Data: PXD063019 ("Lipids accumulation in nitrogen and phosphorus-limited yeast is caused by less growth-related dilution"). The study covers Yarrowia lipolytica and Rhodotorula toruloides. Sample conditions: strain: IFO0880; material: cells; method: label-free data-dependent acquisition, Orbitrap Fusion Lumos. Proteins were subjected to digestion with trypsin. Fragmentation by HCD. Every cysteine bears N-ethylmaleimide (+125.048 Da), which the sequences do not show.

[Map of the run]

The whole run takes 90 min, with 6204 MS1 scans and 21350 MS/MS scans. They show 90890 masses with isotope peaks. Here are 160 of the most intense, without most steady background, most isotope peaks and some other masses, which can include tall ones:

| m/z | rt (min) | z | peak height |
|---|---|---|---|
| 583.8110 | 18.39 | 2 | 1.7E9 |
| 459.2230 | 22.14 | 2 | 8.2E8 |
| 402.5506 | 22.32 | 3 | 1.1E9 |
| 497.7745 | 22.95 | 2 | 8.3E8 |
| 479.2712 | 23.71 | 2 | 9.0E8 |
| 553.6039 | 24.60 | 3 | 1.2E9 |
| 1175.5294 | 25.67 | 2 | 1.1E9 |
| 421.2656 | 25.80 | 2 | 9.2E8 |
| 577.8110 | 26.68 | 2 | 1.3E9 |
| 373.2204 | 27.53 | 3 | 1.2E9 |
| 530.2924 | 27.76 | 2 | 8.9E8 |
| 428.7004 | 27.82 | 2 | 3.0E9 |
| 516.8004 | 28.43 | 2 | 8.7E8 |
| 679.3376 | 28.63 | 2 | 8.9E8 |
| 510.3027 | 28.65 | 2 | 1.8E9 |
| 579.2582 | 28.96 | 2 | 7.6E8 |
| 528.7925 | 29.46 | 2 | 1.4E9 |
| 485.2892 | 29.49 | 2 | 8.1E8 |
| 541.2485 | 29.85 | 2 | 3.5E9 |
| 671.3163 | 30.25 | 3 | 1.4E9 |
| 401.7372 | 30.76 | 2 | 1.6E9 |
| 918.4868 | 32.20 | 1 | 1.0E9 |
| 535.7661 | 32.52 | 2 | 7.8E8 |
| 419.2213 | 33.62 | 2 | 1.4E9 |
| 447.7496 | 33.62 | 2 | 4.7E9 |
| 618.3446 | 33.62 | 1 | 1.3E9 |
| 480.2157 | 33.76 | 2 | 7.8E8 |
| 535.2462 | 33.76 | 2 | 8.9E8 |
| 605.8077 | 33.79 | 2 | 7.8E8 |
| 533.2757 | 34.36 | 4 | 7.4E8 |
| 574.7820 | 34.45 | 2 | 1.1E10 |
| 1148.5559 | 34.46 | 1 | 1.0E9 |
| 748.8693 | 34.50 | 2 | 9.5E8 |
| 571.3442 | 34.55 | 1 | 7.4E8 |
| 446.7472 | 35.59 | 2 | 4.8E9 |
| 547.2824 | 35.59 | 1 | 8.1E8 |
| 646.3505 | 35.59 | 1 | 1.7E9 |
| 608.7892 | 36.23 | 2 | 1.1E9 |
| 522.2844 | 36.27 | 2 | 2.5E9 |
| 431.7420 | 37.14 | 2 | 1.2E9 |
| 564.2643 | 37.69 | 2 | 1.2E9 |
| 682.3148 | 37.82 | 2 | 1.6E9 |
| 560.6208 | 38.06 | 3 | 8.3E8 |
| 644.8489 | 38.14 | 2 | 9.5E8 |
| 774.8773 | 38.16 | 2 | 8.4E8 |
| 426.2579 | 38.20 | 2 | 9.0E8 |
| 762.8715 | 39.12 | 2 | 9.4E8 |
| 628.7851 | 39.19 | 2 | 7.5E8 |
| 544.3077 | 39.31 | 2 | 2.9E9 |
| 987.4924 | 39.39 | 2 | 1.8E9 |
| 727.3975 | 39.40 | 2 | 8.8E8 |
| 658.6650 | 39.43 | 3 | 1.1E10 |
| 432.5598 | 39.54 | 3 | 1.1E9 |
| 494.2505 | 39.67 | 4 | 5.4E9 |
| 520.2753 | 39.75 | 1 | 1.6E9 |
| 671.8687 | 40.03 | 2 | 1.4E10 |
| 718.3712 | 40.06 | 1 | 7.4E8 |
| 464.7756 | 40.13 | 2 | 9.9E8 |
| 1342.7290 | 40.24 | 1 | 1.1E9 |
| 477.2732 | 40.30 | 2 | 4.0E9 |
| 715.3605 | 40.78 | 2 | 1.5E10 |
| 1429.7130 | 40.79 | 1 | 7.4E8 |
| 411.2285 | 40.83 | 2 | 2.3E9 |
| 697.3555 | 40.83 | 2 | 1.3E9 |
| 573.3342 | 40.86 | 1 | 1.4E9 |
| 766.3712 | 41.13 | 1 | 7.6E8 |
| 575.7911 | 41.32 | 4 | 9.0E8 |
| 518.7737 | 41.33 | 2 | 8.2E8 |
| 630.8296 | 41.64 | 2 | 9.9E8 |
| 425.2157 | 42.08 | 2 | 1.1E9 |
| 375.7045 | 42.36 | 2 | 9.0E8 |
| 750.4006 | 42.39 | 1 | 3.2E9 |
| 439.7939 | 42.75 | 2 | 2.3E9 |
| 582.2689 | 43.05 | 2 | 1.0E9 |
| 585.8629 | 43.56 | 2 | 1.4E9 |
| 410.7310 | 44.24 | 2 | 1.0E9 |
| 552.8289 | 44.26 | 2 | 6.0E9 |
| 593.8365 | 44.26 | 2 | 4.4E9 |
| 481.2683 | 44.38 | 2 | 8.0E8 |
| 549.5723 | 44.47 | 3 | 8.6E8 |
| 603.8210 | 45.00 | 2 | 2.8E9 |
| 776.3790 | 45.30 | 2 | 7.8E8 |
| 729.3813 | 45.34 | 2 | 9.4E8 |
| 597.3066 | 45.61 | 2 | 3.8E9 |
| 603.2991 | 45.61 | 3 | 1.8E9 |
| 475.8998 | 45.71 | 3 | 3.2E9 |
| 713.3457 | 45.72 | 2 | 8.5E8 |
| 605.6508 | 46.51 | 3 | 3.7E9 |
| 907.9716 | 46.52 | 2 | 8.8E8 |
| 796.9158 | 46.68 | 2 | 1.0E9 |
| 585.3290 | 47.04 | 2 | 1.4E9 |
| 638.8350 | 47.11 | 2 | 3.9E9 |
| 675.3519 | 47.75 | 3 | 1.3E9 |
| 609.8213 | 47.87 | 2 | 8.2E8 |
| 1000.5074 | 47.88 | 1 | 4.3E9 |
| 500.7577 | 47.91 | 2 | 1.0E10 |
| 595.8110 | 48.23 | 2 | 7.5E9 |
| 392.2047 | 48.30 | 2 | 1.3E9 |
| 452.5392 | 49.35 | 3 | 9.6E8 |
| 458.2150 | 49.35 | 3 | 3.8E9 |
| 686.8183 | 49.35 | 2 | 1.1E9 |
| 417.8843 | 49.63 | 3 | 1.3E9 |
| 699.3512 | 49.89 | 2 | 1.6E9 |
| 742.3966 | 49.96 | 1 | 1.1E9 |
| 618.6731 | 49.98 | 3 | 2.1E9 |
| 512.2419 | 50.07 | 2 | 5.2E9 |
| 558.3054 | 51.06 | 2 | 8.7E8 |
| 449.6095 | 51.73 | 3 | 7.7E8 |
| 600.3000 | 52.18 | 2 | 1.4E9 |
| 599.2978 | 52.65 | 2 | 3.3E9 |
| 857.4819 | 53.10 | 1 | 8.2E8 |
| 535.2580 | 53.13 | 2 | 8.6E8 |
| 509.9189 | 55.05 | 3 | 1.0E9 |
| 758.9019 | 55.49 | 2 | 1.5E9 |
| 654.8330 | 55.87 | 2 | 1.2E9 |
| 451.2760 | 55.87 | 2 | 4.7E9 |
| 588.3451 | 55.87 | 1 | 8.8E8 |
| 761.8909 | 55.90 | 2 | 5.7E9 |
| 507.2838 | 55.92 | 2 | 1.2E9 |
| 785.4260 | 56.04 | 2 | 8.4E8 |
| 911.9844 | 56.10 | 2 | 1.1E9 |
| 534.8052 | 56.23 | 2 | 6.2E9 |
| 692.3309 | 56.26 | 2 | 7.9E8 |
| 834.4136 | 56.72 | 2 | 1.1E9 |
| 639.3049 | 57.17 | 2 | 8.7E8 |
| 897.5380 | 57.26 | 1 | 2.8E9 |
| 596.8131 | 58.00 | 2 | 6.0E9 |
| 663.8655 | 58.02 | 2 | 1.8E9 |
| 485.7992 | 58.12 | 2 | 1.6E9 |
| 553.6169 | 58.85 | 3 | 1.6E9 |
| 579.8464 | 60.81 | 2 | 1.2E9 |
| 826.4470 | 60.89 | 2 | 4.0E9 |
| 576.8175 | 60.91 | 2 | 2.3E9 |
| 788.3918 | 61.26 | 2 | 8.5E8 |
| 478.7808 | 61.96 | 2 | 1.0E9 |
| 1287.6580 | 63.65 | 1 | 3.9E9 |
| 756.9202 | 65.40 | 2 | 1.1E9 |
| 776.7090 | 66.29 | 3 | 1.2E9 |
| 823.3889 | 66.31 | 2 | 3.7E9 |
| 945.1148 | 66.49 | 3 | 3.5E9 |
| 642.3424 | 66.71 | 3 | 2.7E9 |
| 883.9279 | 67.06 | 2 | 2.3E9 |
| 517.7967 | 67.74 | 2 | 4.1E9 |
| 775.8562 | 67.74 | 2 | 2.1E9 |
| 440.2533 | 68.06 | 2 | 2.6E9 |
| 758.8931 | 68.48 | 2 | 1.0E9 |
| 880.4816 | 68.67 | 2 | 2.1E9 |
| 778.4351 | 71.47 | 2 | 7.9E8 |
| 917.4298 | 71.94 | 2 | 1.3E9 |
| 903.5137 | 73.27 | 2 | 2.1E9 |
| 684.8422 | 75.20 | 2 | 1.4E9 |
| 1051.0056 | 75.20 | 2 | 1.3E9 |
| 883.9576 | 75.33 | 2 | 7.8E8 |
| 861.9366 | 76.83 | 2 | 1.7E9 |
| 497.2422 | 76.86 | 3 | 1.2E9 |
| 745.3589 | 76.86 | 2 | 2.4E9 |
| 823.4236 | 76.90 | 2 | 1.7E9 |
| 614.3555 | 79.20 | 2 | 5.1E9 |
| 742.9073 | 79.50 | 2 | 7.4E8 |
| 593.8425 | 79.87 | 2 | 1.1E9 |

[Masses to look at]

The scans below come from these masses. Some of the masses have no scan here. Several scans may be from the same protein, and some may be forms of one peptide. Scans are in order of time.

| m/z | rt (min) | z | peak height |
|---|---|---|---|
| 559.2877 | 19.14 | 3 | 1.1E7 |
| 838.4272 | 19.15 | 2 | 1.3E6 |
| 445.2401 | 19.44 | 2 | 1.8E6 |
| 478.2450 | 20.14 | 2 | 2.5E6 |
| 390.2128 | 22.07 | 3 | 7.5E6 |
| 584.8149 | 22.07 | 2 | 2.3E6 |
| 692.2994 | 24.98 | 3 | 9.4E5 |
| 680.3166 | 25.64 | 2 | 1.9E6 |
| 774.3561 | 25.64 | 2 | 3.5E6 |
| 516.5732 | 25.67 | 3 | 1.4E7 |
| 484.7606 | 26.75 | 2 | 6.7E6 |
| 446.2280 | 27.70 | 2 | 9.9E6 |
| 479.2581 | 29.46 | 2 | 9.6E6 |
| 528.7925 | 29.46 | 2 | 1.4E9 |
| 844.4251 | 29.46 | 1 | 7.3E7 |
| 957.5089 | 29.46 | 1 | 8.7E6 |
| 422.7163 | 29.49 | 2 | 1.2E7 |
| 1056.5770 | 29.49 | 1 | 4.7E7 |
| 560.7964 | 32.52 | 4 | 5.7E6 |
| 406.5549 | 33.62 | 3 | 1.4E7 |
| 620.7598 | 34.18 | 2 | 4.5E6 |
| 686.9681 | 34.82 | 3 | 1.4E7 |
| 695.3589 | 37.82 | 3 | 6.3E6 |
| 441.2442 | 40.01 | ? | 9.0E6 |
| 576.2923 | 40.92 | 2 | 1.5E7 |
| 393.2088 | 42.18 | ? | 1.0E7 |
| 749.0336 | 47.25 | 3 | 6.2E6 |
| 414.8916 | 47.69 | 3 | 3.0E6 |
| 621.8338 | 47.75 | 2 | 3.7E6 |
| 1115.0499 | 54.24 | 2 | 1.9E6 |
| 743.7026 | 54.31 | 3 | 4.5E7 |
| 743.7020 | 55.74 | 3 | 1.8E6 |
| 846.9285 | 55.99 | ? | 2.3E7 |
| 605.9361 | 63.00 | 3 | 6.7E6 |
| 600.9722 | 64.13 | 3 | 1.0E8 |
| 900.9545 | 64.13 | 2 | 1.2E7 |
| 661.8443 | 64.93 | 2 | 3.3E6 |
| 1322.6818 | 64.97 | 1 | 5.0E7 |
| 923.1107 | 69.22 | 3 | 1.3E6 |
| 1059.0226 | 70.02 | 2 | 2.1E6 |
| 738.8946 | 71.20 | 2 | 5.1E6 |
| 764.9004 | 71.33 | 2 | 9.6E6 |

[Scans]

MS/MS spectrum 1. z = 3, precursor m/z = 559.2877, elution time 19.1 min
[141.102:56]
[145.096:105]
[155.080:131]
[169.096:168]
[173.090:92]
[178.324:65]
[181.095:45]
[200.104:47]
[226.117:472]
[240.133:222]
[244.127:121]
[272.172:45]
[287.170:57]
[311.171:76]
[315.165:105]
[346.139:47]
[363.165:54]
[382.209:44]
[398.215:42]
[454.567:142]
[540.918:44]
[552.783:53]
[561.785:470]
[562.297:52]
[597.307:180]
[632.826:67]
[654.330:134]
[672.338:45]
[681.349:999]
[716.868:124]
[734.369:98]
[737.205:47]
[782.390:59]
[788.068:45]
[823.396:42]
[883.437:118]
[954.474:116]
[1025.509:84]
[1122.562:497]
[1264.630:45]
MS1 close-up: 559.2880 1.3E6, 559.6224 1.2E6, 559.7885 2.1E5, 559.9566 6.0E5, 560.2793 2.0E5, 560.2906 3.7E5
First choice: ATAAPAAPAATQGQAGGHK (99%)
Ion assignments: 141.102 is internal AP-CO, 145.096 is a2, 155.080 is b2-H2O, 169.096 is internal AP, 173.090 is b2, 200.104 is internal QA, 226.117 is b3-H2O, 240.133 is internal AAP, 244.127 is b3, 287.170 is a4, 311.171 is internal AAPA, 315.165 is b4, 398.215 is y4, 552.783 is y12-H2O++, 561.785 is y12++, 597.307 is y6, 632.826 is y14++, 654.330 is y7, 672.338 is y15-H2O++, 681.349 is y15++, 716.868 is y16++, 782.390 is y8, 883.437 is y9, 954.474 is y10, 1025.509 is y11, 1122.562 is y12, 1264.630 is y14

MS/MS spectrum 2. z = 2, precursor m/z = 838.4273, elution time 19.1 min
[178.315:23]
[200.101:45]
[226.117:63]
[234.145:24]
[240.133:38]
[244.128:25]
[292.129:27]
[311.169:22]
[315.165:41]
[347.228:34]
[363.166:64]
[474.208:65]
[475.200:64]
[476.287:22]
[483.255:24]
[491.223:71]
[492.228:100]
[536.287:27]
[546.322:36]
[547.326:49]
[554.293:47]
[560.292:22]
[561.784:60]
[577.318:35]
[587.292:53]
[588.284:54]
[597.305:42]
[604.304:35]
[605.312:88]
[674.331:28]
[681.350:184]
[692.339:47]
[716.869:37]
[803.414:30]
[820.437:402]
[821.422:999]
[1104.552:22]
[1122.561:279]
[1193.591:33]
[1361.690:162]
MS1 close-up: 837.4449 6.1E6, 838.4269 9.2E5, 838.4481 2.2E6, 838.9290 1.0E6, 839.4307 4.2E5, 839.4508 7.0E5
Same neutral mass as scan 1, in a different charge state and at about the same time. Recurring here: scan 1's b3, b4, y6, y12, y12++, y15++ and y16++.
First choice: ATAAPAAPAATQGQAGGHK (90%)
Ion assignments: 226.117 is b3-H2O, 240.133 is internal AAP, 244.128 is b3, 311.169 is internal AAPA, 315.165 is b4, 483.255 is b6, 536.287 is b7-H2O, 554.293 is b7, 561.784 is y12++, 597.305 is y6, 681.350 is y15++, 716.869 is y16++, 1104.552 is y12-H2O, 1122.561 is y12, 1193.591 is y13, 1361.690 is y15

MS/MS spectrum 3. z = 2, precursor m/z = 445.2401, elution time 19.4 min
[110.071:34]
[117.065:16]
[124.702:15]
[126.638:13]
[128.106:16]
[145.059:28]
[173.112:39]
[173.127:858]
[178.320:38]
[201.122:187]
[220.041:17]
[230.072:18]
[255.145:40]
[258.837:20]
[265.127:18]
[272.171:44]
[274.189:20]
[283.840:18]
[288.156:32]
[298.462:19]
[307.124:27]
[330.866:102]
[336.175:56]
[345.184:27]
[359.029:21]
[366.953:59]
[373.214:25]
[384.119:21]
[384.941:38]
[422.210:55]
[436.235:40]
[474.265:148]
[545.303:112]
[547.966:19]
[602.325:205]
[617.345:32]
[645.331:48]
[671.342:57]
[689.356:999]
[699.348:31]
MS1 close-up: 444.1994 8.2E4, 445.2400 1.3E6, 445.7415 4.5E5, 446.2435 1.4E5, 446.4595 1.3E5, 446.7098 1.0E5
First choice: SLSGATTPR (99%)
Ion assignments: 117.065 is internal SG-CO, 145.059 is internal SG, 173.127 is a2, 201.122 is b2, 255.145 is y2-NH3, 272.171 is y2, 288.156 is b3, 336.175 is y7-H2O++, 345.184 is y7++, 373.214 is y3, 436.235 is parent-H2O++, 474.265 is y4, 545.303 is y5, 602.325 is y6, 671.342 is y7-H2O, 689.356 is y7

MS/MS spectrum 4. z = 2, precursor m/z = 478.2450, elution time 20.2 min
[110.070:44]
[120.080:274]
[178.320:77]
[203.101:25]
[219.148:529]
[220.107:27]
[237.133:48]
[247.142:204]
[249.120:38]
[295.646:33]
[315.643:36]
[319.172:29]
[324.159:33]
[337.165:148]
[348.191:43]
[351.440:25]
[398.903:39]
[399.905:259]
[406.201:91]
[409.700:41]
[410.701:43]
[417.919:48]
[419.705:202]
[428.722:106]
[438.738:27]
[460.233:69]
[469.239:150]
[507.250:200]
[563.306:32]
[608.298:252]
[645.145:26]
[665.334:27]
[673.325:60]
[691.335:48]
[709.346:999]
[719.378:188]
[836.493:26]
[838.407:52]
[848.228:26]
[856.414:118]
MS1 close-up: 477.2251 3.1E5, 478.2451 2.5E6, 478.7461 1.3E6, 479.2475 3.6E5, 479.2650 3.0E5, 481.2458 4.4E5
First choice: VFTTTSSGR (99%)
Ion assignments: 120.080 is immonium F, 203.101 is internal TT, 219.148 is a2, 247.142 is b2, 249.120 is internal FT, 295.646 is y6-H2O++, 319.172 is y3, 348.191 is b3, 406.201 is y4, 419.705 is y8-H2O++, 469.239 is parent-H2O++, 507.250 is y5, 608.298 is y6, 691.335 is y7-H2O, 709.346 is y7, 838.407 is y8-H2O, 856.414 is y8

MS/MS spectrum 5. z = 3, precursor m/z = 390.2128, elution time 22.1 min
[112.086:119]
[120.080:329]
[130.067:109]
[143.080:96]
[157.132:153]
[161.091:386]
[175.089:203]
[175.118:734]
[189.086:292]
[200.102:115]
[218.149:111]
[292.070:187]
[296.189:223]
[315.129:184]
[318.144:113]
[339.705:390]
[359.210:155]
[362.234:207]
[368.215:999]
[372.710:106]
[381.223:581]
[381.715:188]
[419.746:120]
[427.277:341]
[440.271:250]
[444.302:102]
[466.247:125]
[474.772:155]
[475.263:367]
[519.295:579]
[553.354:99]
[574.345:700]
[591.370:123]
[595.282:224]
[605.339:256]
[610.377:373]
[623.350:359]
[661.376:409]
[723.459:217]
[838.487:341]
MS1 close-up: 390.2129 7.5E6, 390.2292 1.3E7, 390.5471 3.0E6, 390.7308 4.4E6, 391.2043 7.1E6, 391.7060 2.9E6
First choice: MAQDLGLHRK (99%)
Ion assignments: 112.086 is immonium R-NH3, 175.089 is a2, 315.129 is internal AQD, 362.234 is y6++, 419.746 is y7++, 440.271 is y3, 474.772 is y8-H2O++, 475.263 is y8-NH3++, 519.295 is y9++, 553.354 is y4, 610.377 is y5, 723.459 is y6, 838.487 is y7

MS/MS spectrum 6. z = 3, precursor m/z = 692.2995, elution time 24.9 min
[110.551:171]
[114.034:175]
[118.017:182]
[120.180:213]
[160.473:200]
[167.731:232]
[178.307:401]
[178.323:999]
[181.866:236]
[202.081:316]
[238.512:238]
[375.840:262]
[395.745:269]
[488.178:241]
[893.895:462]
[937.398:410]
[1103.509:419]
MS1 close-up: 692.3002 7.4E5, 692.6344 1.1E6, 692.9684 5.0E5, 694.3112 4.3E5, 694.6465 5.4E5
First choice: SNSSFSSM[Oxidation]QPAQYSSAHSR (60%)
Ion assignments: 202.081 is b2, 893.895 is y16++, 937.398 is y17++, 1103.509 is y10

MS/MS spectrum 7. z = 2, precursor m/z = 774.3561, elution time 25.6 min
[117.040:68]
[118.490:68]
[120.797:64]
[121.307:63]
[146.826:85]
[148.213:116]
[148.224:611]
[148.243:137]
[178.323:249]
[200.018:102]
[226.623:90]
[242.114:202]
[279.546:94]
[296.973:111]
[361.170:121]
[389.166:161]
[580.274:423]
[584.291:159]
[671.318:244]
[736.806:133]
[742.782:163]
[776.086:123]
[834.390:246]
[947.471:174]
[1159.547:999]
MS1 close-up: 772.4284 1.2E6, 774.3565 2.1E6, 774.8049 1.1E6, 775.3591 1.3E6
First choice: STAEPDLYSSHGQR (90%)
Ion assignments: 242.114 is b3-H2O, 361.170 is a4, 389.166 is b4, 580.274 is y10++, 584.291 is y5, 671.318 is y6, 834.390 is y7, 947.471 is y8, 1159.547 is y10

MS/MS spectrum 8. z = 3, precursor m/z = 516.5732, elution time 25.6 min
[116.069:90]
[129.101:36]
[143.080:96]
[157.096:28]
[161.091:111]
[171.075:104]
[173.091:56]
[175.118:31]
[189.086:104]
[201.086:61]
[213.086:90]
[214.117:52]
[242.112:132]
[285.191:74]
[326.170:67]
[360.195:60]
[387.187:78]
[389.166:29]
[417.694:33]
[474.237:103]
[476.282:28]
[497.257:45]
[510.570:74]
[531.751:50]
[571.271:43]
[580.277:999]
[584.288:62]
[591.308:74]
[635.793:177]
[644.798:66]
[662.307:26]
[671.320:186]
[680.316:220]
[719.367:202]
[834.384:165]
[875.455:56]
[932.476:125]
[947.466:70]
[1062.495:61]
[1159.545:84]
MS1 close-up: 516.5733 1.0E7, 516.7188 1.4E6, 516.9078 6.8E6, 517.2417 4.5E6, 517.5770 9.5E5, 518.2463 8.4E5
Same neutral mass as scan 7, in a different charge state and at about the same time. Shared peaks include scan 7's b4, y5, y6, y7, y8, y10 and y10++.
First choice: STAEPDLYSSHGQR (99%)
Ion assignments: 161.091 is a2, 171.075 is b2-H2O, 173.091 is internal TA, 175.118 is y1, 189.086 is b2, 201.086 is internal AE, 213.086 is internal PD, 242.112 is b3-H2O, 326.170 is internal PDL, 360.195 is y3, 389.166 is b4, 417.694 is y7++, 474.237 is y8++, 497.257 is y4, 510.570 is parent-H2O+++, 531.751 is y9++, 571.271 is y10-H2O++, 580.277 is y10++, 584.288 is y5, 635.793 is y11-H2O++, 644.798 is y11++, 671.320 is y6, 680.316 is y12++, 834.384 is y7, 947.466 is y8, 1062.495 is y9, 1159.545 is y10
Looks chimeric with: VGGVQDSTIR (2+), giving 157.096 is b2, 214.117 is b3, 476.282 is y4, 591.308 is y5, 719.367 is y6, 875.455 is y8, 932.476 is y9

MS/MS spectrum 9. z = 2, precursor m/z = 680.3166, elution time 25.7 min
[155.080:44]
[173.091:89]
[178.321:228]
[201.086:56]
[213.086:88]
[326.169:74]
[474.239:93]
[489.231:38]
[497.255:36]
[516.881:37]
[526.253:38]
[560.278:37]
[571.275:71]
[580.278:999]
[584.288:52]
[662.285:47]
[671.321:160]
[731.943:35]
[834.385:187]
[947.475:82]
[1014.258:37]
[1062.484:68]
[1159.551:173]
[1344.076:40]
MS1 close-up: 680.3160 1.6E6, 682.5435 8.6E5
Relative to scan 7, this peptide measures about 188.08 Da lighter. The two peak together, so the shorter may have broken off the longer in the ion source. Shared peaks include scan 7's y5, y6, y7, y8, y10 and y10++. Shifted by that mass: scan 7's b4 to 201.086 (b2 here).
First choice: AEPDLYSSHGQR (99%)
Ion assignments: 173.091 is a2, 201.086 is b2, 213.086 is internal PD, 326.169 is internal PDL, 474.239 is y8++, 489.231 is internal PDLY, 497.255 is y4, 526.253 is b5, 571.275 is y10-H2O++, 580.278 is y10++, 584.288 is y5, 671.321 is y6, 834.385 is y7, 947.475 is y8, 1062.484 is y9, 1159.551 is y10

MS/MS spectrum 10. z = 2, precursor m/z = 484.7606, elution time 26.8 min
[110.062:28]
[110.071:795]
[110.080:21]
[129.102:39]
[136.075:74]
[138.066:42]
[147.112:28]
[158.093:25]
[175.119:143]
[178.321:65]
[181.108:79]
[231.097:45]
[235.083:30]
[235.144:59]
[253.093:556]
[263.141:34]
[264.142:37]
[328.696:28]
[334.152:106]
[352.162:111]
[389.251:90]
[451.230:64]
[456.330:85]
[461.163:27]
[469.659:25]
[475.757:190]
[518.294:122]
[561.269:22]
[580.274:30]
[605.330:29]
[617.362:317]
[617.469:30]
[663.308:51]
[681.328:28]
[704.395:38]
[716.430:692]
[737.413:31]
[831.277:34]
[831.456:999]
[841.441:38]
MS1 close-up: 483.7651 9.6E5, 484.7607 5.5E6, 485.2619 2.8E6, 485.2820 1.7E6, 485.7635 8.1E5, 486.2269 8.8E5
First choice: HDVVETIR (99%)
Ion assignments: 110.071 is immonium H, 158.093 is y1-NH3, 175.119 is y1, 231.097 is internal ET, 235.083 is b2-H2O, 253.093 is b2, 334.152 is b3-H2O, 352.162 is b3, 389.251 is y3, 451.230 is b4, 475.757 is parent-H2O++, 518.294 is y4, 580.274 is b5, 617.362 is y5, 663.308 is b6-H2O, 716.430 is y6, 831.456 is y7

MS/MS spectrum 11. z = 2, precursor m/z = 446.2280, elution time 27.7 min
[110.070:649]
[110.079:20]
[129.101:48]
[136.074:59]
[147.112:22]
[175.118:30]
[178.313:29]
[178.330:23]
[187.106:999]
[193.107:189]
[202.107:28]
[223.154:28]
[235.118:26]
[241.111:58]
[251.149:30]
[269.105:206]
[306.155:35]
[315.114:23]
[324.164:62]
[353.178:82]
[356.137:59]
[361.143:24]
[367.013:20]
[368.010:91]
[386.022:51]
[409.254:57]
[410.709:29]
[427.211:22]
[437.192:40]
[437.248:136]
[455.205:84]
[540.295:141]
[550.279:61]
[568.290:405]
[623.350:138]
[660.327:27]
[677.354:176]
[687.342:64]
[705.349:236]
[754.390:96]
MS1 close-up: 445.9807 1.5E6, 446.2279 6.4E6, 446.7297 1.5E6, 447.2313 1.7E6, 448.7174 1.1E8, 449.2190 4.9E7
First choice: HMSVLHPA (99%)
Ion assignments: 110.070 is immonium H, 187.106 is y2, 223.154 is internal LH-CO, 235.118 is internal HP, 241.111 is a2, 251.149 is internal LH, 269.105 is b2, 306.155 is y3-H2O, 324.164 is y3, 353.178 is b6++, 356.137 is b3, 427.211 is a4, 437.192 is b4-H2O, 437.248 is y4, 455.205 is b4, 540.295 is a5, 550.279 is b5-H2O, 568.290 is b5, 623.350 is y6, 677.354 is a6, 687.342 is b6-H2O, 705.349 is b6, 754.390 is y7

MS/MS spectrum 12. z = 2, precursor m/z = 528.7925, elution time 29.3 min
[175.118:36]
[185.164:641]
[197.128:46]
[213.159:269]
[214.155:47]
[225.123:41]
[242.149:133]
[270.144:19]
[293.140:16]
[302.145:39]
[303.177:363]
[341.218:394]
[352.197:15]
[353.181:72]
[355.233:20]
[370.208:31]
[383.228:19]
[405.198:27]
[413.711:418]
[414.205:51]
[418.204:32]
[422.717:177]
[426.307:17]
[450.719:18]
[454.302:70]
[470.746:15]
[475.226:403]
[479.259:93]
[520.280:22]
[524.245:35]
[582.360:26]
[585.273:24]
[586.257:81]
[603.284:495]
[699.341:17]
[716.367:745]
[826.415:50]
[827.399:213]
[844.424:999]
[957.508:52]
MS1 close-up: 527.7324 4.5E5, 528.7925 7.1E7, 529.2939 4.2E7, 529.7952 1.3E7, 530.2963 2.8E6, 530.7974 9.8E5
First choice: VIQLQGDQR (99%)
Ion assignments: 175.118 is y1, 185.164 is a2, 213.159 is b2, 214.155 is internal IQ-CO, 242.149 is internal IQ, 293.140 is y5-H2O++, 302.145 is y5++, 303.177 is y2, 341.218 is b3, 355.233 is internal IQL, 370.208 is internal QLQ, 413.711 is y7-H2O++, 414.205 is y7-NH3++, 418.204 is y3, 422.717 is y7++, 426.307 is a4, 454.302 is b4, 470.746 is y8-NH3++, 475.226 is y4, 479.259 is y8++, 520.280 is parent-NH3++, 582.360 is b5, 585.273 is y5-H2O, 586.257 is y5-NH3, 603.284 is y5, 699.341 is y6-NH3, 716.367 is y6, 826.415 is y7-H2O, 827.399 is y7-NH3, 844.424 is y7, 957.508 is y8

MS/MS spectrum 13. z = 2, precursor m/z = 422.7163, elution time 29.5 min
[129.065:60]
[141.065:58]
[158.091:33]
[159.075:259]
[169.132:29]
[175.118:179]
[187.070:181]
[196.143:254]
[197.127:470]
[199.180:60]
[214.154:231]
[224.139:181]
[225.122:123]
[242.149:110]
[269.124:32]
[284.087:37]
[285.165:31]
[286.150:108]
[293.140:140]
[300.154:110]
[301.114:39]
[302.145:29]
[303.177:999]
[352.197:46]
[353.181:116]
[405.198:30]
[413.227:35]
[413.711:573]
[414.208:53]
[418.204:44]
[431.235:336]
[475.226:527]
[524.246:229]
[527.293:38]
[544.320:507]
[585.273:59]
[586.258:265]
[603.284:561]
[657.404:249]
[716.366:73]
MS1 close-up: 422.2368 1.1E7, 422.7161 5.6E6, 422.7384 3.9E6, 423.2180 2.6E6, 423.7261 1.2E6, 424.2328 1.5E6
Relative to scan 12, this peptide measures about 212.15 Da lighter. The two peak together, so the shorter may have broken off the longer in the ion source. Recurring here: scan 12's y1, y2, y3, y4, y5, y5++ and y6. Shifted by that mass: that scan's b4 to 242.149 (b2 here).
First choice: QLQGDQR (99%)
Ion assignments: 158.091 is y1-NH3, 175.118 is y1, 214.154 is a2, 224.139 is b2-H2O, 225.122 is b2-NH3, 242.149 is b2, 285.165 is y2-H2O, 286.150 is y2-NH3, 293.140 is y5-H2O++, 301.114 is internal QGD, 302.145 is y5++, 303.177 is y2, 352.197 is b3-H2O, 353.181 is b3-NH3, 413.711 is parent-H2O++, 418.204 is y3, 475.226 is y4, 524.246 is b5-H2O, 585.273 is y5-H2O, 586.258 is y5-NH3, 603.284 is y5, 716.366 is y6

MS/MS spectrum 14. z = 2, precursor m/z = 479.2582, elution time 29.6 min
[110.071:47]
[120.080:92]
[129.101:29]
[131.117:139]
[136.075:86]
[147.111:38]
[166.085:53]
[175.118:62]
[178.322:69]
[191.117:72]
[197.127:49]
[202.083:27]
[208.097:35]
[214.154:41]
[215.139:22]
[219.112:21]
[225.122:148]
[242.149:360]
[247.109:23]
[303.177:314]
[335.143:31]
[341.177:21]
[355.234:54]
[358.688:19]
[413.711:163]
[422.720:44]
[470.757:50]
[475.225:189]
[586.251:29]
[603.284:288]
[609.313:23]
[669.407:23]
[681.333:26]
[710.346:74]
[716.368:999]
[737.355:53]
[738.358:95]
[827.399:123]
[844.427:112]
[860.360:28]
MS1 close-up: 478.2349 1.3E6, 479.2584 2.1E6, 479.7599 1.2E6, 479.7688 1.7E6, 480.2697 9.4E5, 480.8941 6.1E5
Compared with scan 12, the neutral mass is about 99.07 Da lighter. The two peak together, so the shorter may have broken off the longer in the ion source. The peaks in common include scan 12's y1, y2, y4, y5, y6, y7 and y7++. Shifted by that mass: that scan's b3 to 242.149 (b2 here), b4 to 355.234 (b3 here).
First choice: IQLQGDQR (99%)
Ion assignments: 175.118 is y1, 214.154 is a2, 225.122 is b2-NH3, 242.149 is b2, 303.177 is y2, 355.234 is b3, 358.688 is y6++, 413.711 is y7-H2O++, 422.720 is y7++, 475.225 is y4, 603.284 is y5, 716.368 is y6, 827.399 is y7-NH3, 844.427 is y7

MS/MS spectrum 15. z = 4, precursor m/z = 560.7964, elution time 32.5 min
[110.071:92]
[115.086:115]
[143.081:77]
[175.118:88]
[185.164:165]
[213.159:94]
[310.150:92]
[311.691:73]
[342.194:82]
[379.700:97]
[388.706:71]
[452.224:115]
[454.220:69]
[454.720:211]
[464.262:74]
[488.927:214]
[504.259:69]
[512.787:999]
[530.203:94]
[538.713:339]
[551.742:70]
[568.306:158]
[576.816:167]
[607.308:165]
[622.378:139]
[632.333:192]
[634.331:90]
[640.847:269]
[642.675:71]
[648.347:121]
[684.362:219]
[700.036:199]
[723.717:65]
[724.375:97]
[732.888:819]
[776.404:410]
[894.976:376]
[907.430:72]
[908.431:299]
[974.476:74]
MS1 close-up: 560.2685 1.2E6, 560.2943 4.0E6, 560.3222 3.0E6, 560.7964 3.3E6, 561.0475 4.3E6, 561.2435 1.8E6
First choice: AATAHPVQPSQQPSFAPPPRR (99%)
Ion assignments: 110.071 is immonium H, 115.086 is a2, 143.081 is b2, 175.118 is y1, 310.150 is internal TAH, 311.691 is y5++, 342.194 is y9+++, 379.700 is b8-H2O++, 388.706 is b8++, 452.224 is b5, 464.262 is y8++, 488.927 is y13+++, 512.787 is y9++, 568.306 is y10-NH3++, 576.816 is y10++, 622.378 is y5, 632.333 is y11-NH3++, 640.847 is y11++, 642.675 is y17+++, 648.347 is b7, 684.362 is y12++, 700.036 is y19+++, 723.717 is y20+++, 724.375 is y13-NH3++, 732.888 is y13++, 776.404 is b8, 894.976 is y16++

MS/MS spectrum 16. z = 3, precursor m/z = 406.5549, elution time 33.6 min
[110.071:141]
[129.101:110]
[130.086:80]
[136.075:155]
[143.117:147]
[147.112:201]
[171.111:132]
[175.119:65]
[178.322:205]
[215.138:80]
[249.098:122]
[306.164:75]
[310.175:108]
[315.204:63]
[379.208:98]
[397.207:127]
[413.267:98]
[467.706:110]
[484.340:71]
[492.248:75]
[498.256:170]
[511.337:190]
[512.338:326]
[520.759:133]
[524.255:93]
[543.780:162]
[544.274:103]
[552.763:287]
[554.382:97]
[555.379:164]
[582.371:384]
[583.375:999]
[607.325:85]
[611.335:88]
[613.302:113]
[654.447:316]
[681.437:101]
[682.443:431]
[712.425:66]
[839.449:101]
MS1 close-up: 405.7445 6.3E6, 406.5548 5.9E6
First choice: LQHVEITSYK (99%)
Ion assignments: 110.071 is immonium H, 129.101 is y1-H2O, 130.086 is y1-NH3, 136.075 is immonium Y, 147.112 is y1, 310.175 is y2, 379.208 is b3, 397.207 is y3, 498.256 is y4, 543.780 is y9-H2O++, 544.274 is y9-NH3++, 607.325 is b5, 611.335 is y5, 839.449 is y7

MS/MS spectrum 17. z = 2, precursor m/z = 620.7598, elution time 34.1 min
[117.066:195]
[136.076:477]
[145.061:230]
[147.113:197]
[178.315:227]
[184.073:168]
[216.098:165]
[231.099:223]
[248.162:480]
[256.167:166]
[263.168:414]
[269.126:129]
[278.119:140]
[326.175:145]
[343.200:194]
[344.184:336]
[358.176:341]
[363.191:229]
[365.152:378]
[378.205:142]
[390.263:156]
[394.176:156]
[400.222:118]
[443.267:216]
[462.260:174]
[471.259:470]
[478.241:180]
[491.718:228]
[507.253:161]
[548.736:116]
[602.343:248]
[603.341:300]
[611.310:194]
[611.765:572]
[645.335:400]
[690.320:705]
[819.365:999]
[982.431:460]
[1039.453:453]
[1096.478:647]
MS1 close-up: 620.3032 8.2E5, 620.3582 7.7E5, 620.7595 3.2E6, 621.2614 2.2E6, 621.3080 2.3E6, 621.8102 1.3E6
First choice: no reliable match

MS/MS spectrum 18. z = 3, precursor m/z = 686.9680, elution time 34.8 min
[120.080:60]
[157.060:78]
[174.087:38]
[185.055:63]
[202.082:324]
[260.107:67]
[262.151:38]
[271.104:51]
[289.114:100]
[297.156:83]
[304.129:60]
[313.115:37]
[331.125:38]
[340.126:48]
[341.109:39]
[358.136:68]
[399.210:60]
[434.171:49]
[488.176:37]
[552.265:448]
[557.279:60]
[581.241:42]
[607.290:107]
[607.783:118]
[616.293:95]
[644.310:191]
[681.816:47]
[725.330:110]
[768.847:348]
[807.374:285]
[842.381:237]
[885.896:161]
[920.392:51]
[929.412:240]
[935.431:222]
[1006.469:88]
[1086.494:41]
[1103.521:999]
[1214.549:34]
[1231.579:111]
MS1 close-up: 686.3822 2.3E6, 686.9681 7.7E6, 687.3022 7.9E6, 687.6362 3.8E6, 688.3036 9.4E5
First choice: SNSSFSSMQPAQYSSAHSR (99%)
Ion assignments: 120.080 is immonium F, 174.087 is a2, 185.055 is b2-NH3, 202.082 is b2, 260.107 is internal MQ, 262.151 is y2, 271.104 is b3-H2O, 289.114 is b3, 297.156 is internal QPA, 358.136 is b4-H2O, 399.210 is y3, 434.171 is internal SSMQ, 552.265 is y10++, 557.279 is y5, 607.290 is y11-H2O++, 607.783 is y11-NH3++, 616.293 is y11++, 644.310 is y6, 681.816 is y12++, 725.330 is y13++, 768.847 is y14++, 807.374 is y7, 842.381 is y15++, 885.896 is y16++, 929.412 is y17++, 935.431 is y8, 1006.469 is y9, 1086.494 is y10-NH3, 1103.521 is y10, 1214.549 is y11-NH3, 1231.579 is y11

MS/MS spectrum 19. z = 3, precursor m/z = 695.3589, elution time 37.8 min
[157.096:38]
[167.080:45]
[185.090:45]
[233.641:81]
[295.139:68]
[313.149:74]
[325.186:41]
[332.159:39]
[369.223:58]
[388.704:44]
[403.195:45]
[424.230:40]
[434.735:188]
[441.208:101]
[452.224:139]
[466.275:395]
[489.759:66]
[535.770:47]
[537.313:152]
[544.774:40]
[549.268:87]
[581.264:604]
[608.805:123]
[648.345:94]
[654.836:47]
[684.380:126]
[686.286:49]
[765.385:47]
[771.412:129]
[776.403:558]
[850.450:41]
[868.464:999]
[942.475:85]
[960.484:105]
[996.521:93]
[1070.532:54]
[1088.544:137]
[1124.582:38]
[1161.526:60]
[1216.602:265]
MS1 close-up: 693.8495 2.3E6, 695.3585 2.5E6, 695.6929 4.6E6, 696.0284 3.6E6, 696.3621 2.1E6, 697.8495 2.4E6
Compared with scan 15, the neutral mass is about 156.10 Da lighter. Recurring here: scan 15's b5, b7, b8 and b8++. Moved by the same mass, divided by the ion's charge: scan 15's y5 to 466.275 (y4 here), y5++ to 233.641 (y4++ here), y9++ to 434.735 (y8++ here), y13++ to 654.836 (y12++ here).
First choice: AATAHPVQPSQQPSFAPPPR (99%)
Ion assignments: 157.096 is internal PS-CO, 167.080 is internal PS-H2O, 185.090 is internal PS, 233.641 is y4++, 295.139 is internal QPS-H2O, 313.149 is internal QPS, 325.186 is internal PVQ, 332.159 is internal PSF, 369.223 is y3, 388.704 is b8++, 403.195 is internal PSFA, 424.230 is a5, 434.735 is y8++, 441.208 is internal QPSQ, 452.224 is b5, 466.275 is y4, 489.759 is y9-H2O++, 535.770 is b11-H2O++, 537.313 is y5, 544.774 is b11++, 608.805 is b12++, 648.345 is b7, 654.836 is y12++, 684.380 is y6, 771.412 is y7, 776.403 is b8, 850.450 is y8-H2O, 868.464 is y8, 942.475 is b10-H2O, 960.484 is b10, 996.521 is y9, 1070.532 is b11-H2O, 1088.544 is b11, 1124.582 is y10, 1216.602 is b12

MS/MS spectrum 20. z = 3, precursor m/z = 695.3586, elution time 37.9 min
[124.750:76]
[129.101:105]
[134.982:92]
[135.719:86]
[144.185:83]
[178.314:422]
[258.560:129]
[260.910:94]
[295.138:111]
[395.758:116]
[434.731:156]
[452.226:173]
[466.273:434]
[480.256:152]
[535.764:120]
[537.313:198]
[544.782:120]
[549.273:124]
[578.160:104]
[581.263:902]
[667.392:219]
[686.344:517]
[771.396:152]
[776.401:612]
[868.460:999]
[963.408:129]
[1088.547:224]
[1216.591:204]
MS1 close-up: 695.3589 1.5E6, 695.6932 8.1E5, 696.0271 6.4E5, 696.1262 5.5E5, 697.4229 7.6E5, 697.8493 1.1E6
Same precursor as scan 19 and at about the same time. Shared peaks include scan 19's b11, b11++, b12, y4, y5, y7, y8 and y8++.
First choice: AATAHPVQPSQQPSFAPPPR (90%)
Ion assignments: 434.731 is y8++, 452.226 is b5, 466.273 is y4, 535.764 is b11-H2O++, 537.313 is y5, 544.782 is b11++, 549.273 is b6, 771.396 is y7, 776.401 is b8, 868.460 is y8, 1088.547 is b11, 1216.591 is b12

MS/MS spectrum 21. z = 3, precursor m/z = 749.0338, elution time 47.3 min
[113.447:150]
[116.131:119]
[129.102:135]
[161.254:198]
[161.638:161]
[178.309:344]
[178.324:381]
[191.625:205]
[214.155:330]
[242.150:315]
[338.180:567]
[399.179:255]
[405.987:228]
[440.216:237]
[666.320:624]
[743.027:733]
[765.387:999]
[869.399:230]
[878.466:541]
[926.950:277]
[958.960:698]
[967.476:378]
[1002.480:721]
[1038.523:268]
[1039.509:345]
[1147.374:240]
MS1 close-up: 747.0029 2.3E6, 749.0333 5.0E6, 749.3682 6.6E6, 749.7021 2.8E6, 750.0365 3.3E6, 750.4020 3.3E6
First choice: QLSPPKPDM[Oxidation]DNQIVVNDYR (80%)
Ion assignments: 214.155 is a2, 242.150 is b2, 338.180 is y2, 666.320 is y5, 743.027 is parent-H2O+++, 765.387 is y6, 878.466 is y7, 958.960 is y16++, 1002.480 is y17++

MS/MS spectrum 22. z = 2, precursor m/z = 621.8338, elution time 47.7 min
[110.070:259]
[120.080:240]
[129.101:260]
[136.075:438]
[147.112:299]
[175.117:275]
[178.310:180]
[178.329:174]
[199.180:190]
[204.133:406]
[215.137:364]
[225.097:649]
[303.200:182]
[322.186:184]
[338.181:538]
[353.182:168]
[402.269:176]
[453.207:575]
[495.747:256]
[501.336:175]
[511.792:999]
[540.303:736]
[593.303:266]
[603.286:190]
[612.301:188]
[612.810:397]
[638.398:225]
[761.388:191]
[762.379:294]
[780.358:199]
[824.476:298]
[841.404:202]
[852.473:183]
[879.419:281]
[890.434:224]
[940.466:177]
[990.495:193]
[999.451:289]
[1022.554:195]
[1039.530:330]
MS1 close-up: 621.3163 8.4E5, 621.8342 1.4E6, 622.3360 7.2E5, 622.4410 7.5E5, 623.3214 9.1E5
First choice: YGPTWHVVVGK (99%)
Ion assignments: 110.070 is immonium H, 129.101 is y1-H2O, 136.075 is immonium Y, 147.112 is y1, 204.133 is y2, 303.200 is y3, 402.269 is y4, 501.336 is y5, 511.792 is y9++, 540.303 is y10++, 638.398 is y6, 824.476 is y7, 841.404 is b7, 940.466 is b8, 1039.530 is b9

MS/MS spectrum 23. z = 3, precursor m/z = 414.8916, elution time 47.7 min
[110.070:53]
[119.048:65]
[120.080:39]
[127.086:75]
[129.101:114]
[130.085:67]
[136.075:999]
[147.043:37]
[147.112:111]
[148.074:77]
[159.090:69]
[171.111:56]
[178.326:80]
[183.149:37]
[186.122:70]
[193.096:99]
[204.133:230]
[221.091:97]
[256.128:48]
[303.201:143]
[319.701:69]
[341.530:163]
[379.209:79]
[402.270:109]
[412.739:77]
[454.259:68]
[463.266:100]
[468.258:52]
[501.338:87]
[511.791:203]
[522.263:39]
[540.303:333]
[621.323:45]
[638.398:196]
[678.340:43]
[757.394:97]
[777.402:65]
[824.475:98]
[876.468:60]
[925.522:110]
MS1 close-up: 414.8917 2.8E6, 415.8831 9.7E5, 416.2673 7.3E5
Same neutral mass as scan 22, at another charge and at about the same time. The peaks in common include that scan's y2, y3, y4, y5, y6, y7, y9++ and y10++.
First choice: YGPTWHVVVGK (99%)
Ion assignments: 110.070 is immonium H, 129.101 is y1-H2O, 130.085 is y1-NH3, 136.075 is immonium Y, 147.112 is y1, 159.090 is immonium W, 186.122 is y2-H2O, 193.096 is a2, 204.133 is y2, 221.091 is b2, 256.128 is internal GPT, 303.201 is y3, 319.701 is y6++, 341.530 is y9+++, 402.270 is y4, 412.739 is y7++, 454.259 is y8-H2O++, 463.266 is y8++, 501.338 is y5, 511.791 is y9++, 540.303 is y10++, 638.398 is y6, 824.475 is y7, 925.522 is y8

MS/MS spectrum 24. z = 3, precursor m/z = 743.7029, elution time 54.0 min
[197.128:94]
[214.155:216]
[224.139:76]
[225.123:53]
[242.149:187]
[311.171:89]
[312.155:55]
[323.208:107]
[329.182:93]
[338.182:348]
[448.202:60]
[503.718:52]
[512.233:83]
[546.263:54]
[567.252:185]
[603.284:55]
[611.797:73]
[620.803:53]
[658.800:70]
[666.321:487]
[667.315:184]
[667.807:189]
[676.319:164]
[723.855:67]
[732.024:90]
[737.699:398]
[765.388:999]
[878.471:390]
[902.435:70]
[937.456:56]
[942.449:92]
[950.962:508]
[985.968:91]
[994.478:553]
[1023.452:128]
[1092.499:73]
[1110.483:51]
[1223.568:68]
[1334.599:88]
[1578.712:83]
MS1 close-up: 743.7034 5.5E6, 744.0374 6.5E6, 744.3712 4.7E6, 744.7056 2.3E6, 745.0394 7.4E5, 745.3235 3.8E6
First choice: QLSPPKPDMDNQIVVNDYR (99%)
Ion assignments: 214.155 is a2, 224.139 is b2-H2O, 225.123 is b2-NH3, 242.149 is b2, 311.171 is b3-H2O, 312.155 is b3-NH3, 323.208 is internal PPK, 329.182 is b3, 338.182 is y2, 546.263 is b10-H2O++, 567.252 is y4, 603.284 is b11-H2O++, 666.321 is y5, 667.315 is b12-H2O++, 667.807 is b12-NH3++, 676.319 is b12++, 723.855 is b13-H2O++, 737.699 is parent-H2O+++, 765.388 is y6, 878.471 is y7, 902.435 is y15++, 937.456 is b17-H2O++, 942.449 is y16-NH3++, 950.962 is y16++, 985.968 is y17-NH3++, 994.478 is y17++, 1092.499 is b10-NH3, 1223.568 is b11, 1334.599 is b12-NH3, 1578.712 is y13

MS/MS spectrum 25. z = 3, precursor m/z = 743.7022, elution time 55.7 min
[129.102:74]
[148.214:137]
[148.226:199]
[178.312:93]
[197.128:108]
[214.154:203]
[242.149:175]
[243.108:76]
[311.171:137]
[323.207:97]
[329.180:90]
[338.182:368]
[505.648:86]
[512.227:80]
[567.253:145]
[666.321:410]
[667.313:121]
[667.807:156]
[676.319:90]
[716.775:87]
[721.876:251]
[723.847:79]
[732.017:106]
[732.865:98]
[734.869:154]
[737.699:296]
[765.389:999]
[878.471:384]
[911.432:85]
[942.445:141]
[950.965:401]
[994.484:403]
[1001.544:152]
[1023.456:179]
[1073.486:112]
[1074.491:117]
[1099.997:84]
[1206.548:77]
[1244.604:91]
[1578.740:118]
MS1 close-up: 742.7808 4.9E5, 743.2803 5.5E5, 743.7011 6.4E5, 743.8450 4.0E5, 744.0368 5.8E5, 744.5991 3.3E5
Same precursor as scan 24, but 2 min later. Shared peaks include that scan's b12++, y2, y4, y5, y6, y7, y13 and y16++.
First choice: QLSPPKPDMDNQIVVNDYR (99%)
Ion assignments: 214.154 is a2, 242.149 is b2, 243.108 is internal NQ, 311.171 is b3-H2O, 323.207 is internal PPK, 329.180 is b3, 338.182 is y2, 567.253 is y4, 666.321 is y5, 667.313 is b12-H2O++, 667.807 is b12-NH3++, 676.319 is b12++, 723.847 is b13-H2O++, 732.865 is b13++, 737.699 is parent-H2O+++, 765.389 is y6, 878.471 is y7, 942.445 is y16-NH3++, 950.965 is y16++, 1206.548 is b11-NH3, 1578.740 is y13

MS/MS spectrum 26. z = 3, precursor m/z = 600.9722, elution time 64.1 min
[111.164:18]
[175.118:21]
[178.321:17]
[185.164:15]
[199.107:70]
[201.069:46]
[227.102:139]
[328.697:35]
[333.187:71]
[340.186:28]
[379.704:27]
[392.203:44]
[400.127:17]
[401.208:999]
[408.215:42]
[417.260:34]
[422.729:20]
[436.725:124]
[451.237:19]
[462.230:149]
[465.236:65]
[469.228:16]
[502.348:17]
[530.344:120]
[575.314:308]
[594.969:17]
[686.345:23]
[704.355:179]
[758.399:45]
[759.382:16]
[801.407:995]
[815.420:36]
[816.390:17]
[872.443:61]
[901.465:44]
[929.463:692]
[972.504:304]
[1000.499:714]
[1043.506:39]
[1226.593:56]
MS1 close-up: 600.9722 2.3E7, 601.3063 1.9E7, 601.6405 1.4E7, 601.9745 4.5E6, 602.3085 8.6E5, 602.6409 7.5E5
First choice: RFLICGGGAPEIEASR (99%)
Ion assignments: 175.118 is y1, 199.107 is internal PE-CO, 227.102 is internal PE, 333.187 is y3, 340.186 is internal PEI, 379.704 is b5++, 392.203 is y7-H2O++, 400.127 is internal CGGG, 401.208 is y7++, 408.215 is b6++, 417.260 is b3, 436.725 is b7++, 462.230 is y4, 465.236 is b8++, 469.228 is internal PEIE, 502.348 is a4, 530.344 is b4, 575.314 is y5, 594.969 is parent-H2O+++, 686.345 is y6-H2O, 704.355 is y6, 758.399 is b5, 801.407 is y7, 815.420 is b6, 872.443 is b7, 901.465 is a8, 929.463 is b8, 972.504 is a9, 1000.499 is b9, 1043.506 is y11, 1226.593 is b11

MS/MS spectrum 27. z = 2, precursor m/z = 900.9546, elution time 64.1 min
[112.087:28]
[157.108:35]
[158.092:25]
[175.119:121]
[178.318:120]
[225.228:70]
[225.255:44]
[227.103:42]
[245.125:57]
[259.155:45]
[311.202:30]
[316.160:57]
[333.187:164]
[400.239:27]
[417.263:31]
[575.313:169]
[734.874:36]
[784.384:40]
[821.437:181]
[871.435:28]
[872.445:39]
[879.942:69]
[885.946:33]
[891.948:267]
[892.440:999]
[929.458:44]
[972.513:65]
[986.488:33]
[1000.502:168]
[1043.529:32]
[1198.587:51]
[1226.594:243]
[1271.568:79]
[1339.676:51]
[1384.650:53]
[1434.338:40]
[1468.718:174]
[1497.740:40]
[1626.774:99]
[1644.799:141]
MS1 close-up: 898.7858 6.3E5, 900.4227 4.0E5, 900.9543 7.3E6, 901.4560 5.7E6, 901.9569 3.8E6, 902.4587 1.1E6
The same neutral mass as scan 26, in a different charge state and at about the same time. Recurring here: that scan's b3, b7, b8, b9, b11, y1, y3 and y5.
First choice: RFLICGGGAPEIEASR (99%)
Ion assignments: 112.087 is immonium R-NH3, 157.108 is y1-H2O, 158.092 is y1-NH3, 175.119 is y1, 227.103 is internal PE, 245.125 is y2-NH3, 316.160 is y3-NH3, 333.187 is y3, 400.239 is b3-NH3, 417.263 is b3, 575.313 is y5, 734.874 is b13++, 784.384 is y7-NH3, 872.445 is b7, 891.948 is parent-H2O++, 892.440 is parent-NH3++, 929.458 is b8, 972.513 is a9, 986.488 is y10, 1000.502 is b9, 1226.594 is b11, 1271.568 is y12, 1339.676 is b12, 1384.650 is y13, 1468.718 is b13, 1497.740 is y14, 1626.774 is b15, 1644.799 is y15

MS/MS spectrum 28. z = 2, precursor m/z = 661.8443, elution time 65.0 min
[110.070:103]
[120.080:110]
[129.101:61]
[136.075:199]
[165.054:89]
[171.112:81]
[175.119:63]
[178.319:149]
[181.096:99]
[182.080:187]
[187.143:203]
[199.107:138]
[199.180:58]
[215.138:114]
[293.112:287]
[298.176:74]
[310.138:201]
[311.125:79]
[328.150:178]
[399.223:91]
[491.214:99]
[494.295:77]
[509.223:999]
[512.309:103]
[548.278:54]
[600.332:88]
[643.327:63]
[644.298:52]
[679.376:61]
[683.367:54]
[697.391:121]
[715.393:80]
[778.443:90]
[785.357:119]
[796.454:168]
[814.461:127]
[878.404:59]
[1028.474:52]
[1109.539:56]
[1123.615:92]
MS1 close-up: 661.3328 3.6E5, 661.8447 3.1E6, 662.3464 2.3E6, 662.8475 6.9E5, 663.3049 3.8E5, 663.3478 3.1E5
First choice: TITTLQGVPTEY (90%)
Ion assignments: 136.075 is immonium Y, 171.112 is internal PT-CO, 181.096 is internal PT-H2O, 182.080 is y1, 187.143 is a2, 199.107 is internal PT, 215.138 is b2, 293.112 is y2-H2O, 298.176 is b3-H2O, 310.138 is internal PTE-H2O, 311.125 is y2, 328.150 is internal PTE, 399.223 is b4-H2O, 491.214 is y4-H2O, 509.223 is y4, 512.309 is b5-H2O, 697.391 is b7-H2O, 715.393 is b7, 796.454 is b8-H2O, 814.461 is b8

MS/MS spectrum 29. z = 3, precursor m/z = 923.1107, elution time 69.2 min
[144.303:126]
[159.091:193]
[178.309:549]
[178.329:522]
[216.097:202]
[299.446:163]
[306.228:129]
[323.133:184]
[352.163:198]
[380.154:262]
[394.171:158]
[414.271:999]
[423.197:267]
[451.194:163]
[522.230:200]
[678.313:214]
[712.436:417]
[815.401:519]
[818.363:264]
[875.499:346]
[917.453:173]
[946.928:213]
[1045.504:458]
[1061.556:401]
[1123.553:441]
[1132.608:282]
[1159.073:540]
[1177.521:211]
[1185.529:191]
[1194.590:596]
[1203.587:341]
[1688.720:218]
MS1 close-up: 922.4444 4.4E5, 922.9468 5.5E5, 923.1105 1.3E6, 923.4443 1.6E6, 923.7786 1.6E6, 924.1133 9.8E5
First choice: unassigned

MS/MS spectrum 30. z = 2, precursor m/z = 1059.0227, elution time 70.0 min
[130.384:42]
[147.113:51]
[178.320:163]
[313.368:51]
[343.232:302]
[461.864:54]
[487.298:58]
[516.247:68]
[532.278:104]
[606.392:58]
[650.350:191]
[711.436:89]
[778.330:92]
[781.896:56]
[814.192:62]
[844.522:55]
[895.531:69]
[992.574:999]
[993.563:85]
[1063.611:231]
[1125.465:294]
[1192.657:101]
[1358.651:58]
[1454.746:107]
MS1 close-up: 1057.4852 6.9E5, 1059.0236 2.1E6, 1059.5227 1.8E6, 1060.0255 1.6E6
First choice: PSTFTEDFEAPPSPSAIPVK (90%)
Ion assignments: 147.113 is y1, 343.232 is y3, 516.247 is b5-H2O, 711.436 is y7, 778.330 is b7, 895.531 is y9, 992.574 is y10, 1063.611 is y11, 1125.465 is b10, 1192.657 is y12, 1454.746 is y14

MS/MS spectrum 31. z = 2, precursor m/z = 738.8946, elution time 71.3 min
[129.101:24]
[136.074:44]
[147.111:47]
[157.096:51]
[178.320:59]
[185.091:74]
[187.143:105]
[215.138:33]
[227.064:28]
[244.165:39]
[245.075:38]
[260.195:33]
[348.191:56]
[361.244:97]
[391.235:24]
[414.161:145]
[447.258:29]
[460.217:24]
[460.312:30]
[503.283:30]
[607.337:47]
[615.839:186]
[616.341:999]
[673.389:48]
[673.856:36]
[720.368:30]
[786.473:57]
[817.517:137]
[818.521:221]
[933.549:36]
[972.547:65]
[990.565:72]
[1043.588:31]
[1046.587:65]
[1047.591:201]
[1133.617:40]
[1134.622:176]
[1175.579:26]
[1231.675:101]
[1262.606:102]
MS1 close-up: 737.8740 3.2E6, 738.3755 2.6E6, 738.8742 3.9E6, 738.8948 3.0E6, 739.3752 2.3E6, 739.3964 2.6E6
First choice: VGYNAWIAVVQEK (90%)
Ion assignments: 129.101 is a2, 136.074 is immonium Y, 147.111 is y1, 157.096 is b2, 503.283 is y4, 673.389 is y6, 786.473 is y7, 972.547 is y8, 1043.588 is y9
Looks chimeric with: EDPSGGDPFLVTLK (2+), giving 245.075 is b2, 260.195 is y2, 361.244 is y3, 460.312 is y4, 817.517 is y7, 1046.587 is y10, 1133.617 is y11

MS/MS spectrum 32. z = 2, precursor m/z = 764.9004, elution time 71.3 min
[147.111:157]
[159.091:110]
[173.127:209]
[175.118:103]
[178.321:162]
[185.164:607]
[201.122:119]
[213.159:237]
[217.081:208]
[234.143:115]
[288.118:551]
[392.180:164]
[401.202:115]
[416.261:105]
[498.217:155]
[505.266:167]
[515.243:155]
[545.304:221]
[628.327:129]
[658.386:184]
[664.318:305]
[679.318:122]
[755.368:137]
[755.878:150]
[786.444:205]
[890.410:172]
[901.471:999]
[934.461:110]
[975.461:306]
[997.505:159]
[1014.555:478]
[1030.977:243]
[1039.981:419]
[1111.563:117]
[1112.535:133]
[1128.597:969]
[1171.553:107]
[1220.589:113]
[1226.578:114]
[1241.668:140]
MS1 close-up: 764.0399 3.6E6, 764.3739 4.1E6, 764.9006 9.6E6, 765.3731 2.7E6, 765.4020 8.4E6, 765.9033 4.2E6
First choice: TDALNIDQLEQLR (99%)
Ion assignments: 175.118 is y1, 217.081 is b2, 288.118 is b3, 401.202 is b4, 416.261 is y3, 498.217 is b5-NH3, 515.243 is b5, 545.304 is y4, 628.327 is b6, 658.386 is y5, 786.444 is y6, 901.471 is y7, 1014.555 is y8, 1111.563 is y9-NH3, 1128.597 is y9

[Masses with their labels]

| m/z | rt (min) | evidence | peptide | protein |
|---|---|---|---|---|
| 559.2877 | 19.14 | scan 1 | ATAAPAAPAATQGQAGGHK | T-complex protein 1 subunit delta (A0A0K3CG38) |
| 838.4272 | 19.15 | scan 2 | ATAAPAAPAATQGQAGGHK | T-complex protein 1 subunit delta (A0A0K3CG38) |
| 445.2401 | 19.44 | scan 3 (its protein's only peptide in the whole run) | SLSGATTPR | DIL domain-domain containing protein (A0A2T0A9U9) (rests on one peptide) |
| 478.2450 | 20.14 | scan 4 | VFTTTSSGR | ATPase (A0A2T0A3B3) |
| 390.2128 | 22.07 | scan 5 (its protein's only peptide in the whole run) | MAQDLGLHRK | Fungal specific transcription factor domain-domain containing protein (A0A2S9ZW80) (rests on one peptide) |
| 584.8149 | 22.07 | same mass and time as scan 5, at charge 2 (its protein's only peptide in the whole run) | MAQDLGLHRK | Fungal specific transcription factor domain-domain containing protein (A0A2S9ZW80) (rests on one peptide) |
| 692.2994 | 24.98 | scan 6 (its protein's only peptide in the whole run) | SNSSFSSM[Oxidation]QPAQYSSAHSR (uncertain) | ubiquitinyl hydrolase 1 (A0A2T0AF48), if the peptide is right (rests on one peptide) |
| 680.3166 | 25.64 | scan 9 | AEPDLYSSHGQR | ATPase (A0A2T0A3B3) |
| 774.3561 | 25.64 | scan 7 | STAEPDLYSSHGQR | ATPase (A0A2T0A3B3) |
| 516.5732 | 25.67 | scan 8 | STAEPDLYSSHGQR | ATPase (A0A2T0A3B3) |
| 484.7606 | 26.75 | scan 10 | HDVVETIR | BY PROTMAP: gi|472587140|gb|EMS24639.1| clock controlled protein [Rhodosporidium toruloides NP11] gi|647394674|emb|CDR35907.1| RHTO0S01e09890g1_1 [Rhodosporidium toruloides] (A0A0K3C6W6) |
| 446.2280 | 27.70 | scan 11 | HMSVLHPA | T-complex protein 1 subunit delta (A0A0K3CG38) |
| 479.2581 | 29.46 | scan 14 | IQLQGDQR | Rab escort protein (A0A511K8B2) |
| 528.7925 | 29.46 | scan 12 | VIQLQGDQR | Rab escort protein (A0A511K8B2) |
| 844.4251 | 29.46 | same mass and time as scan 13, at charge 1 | QLQGDQR | Rab escort protein (A0A511K8B2) |
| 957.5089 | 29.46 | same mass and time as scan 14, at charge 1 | IQLQGDQR | Rab escort protein (A0A511K8B2) |
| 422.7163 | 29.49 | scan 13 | QLQGDQR | Rab escort protein (A0A511K8B2) |
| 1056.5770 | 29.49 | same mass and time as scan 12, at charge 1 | VIQLQGDQR | Rab escort protein (A0A511K8B2) |
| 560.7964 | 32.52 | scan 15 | AATAHPVQPSQQPSFAPPPRR | BY PROTMAP: gi|472587140|gb|EMS24639.1| clock controlled protein [Rhodosporidium toruloides NP11] gi|647394674|emb|CDR35907.1| RHTO0S01e09890g1_1 [Rhodosporidium toruloides] (A0A0K3C6W6) |
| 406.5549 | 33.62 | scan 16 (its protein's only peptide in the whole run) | LQHVEITSYK | F-box domain-containing protein (A0A511KDX6) (rests on one peptide) |
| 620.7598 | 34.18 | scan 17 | unassigned | - |
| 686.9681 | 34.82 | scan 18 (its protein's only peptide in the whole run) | SNSSFSSMQPAQYSSAHSR | ubiquitinyl hydrolase 1 (A0A2T0AF48) (rests on one peptide) |
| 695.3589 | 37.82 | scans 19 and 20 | AATAHPVQPSQQPSFAPPPR | BY PROTMAP: gi|472587140|gb|EMS24639.1| clock controlled protein [Rhodosporidium toruloides NP11] gi|647394674|emb|CDR35907.1| RHTO0S01e09890g1_1 [Rhodosporidium toruloides] (A0A0K3C6W6) |
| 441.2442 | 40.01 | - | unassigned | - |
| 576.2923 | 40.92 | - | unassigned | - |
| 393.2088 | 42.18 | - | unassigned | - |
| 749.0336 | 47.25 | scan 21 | QLSPPKPDM[Oxidation]DNQIVVNDYR (uncertain) | T-complex protein 1 subunit delta (A0A0K3CG38), if the peptide is right |
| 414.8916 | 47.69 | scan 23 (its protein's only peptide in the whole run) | YGPTWHVVVGK | Dynein light chain (A0A061AF09) (rests on one peptide) |
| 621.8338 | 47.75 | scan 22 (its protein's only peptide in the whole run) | YGPTWHVVVGK | Dynein light chain (A0A061AF09) (rests on one peptide) |
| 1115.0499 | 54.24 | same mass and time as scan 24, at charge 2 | QLSPPKPDMDNQIVVNDYR | T-complex protein 1 subunit delta (A0A0K3CG38) |
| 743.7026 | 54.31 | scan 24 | QLSPPKPDMDNQIVVNDYR | T-complex protein 1 subunit delta (A0A0K3CG38) |
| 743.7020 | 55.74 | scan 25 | QLSPPKPDMDNQIVVNDYR | T-complex protein 1 subunit delta (A0A0K3CG38) |
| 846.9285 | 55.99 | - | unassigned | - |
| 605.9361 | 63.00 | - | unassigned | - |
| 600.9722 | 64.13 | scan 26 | RFLICGGGAPEIEASR | T-complex protein 1 subunit delta (A0A0K3CG38) |
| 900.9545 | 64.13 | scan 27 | RFLICGGGAPEIEASR | T-complex protein 1 subunit delta (A0A0K3CG38) |
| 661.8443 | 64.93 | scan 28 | TITTLQGVPTEY | Rab escort protein (A0A511K8B2) |
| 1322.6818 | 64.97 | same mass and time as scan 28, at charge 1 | TITTLQGVPTEY | Rab escort protein (A0A511K8B2) |
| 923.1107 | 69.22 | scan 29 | unassigned | - |
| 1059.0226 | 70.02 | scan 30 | PSTFTEDFEAPPSPSAIPVK | Proteophosphoglycan ppg4 (A0A2T0AD27) |
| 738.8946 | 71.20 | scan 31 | VGYNAWIAVVQEK | Proteophosphoglycan ppg4 (A0A2T0AD27) |
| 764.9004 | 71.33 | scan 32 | TDALNIDQLEQLR | ATPase (A0A2T0A3B3) |

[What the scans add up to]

- Scans 1, 2, 11, 24, 25, 26 and 27: 4 peptides of T-complex protein 1 subunit delta (FGENESH: predicted gene_7.144, A0A0K3CG38). These scans cover residues 2-20, 79-86, 252-270 and 419-434 of its 539 residues. Scan 21 may belong here too.
- Scans 4, 7, 8, 9 and 32: 4 peptides of ATPase (AAT19DRAFT_16433, A0A2T0A3B3). These scans cover residues 15-28, 241-249 and 1514-1526 of its 1565 residues.
- Scans 10, 15, 19 and 20: 3 peptides of BY PROTMAP: gi|472587140|gb|EMS24639.1| clock controlled protein [Rhodosporidium toruloides NP11] gi|647394674|emb|CDR35907.1| RHTO0S01e09890g1_1 [Rhodosporidium toruloides] (FGENESH: predicted gene_2.449, A0A0K3C6W6). These scans cover residues 2-22 and 394-401 of its 666 residues.
- Scans 12, 13, 14 and 28: 4 peptides of Rab escort protein (Rt10032_c01g0599, A0A511K8B2). These scans cover residues 454-465 and 493-501 of its 523 residues.
- Scans 30 and 31: 2 peptides of Proteophosphoglycan ppg4 (AAT19DRAFT_12934, A0A2T0AD27). These scans cover residues 114-133 and 500-512 of its 1235 residues.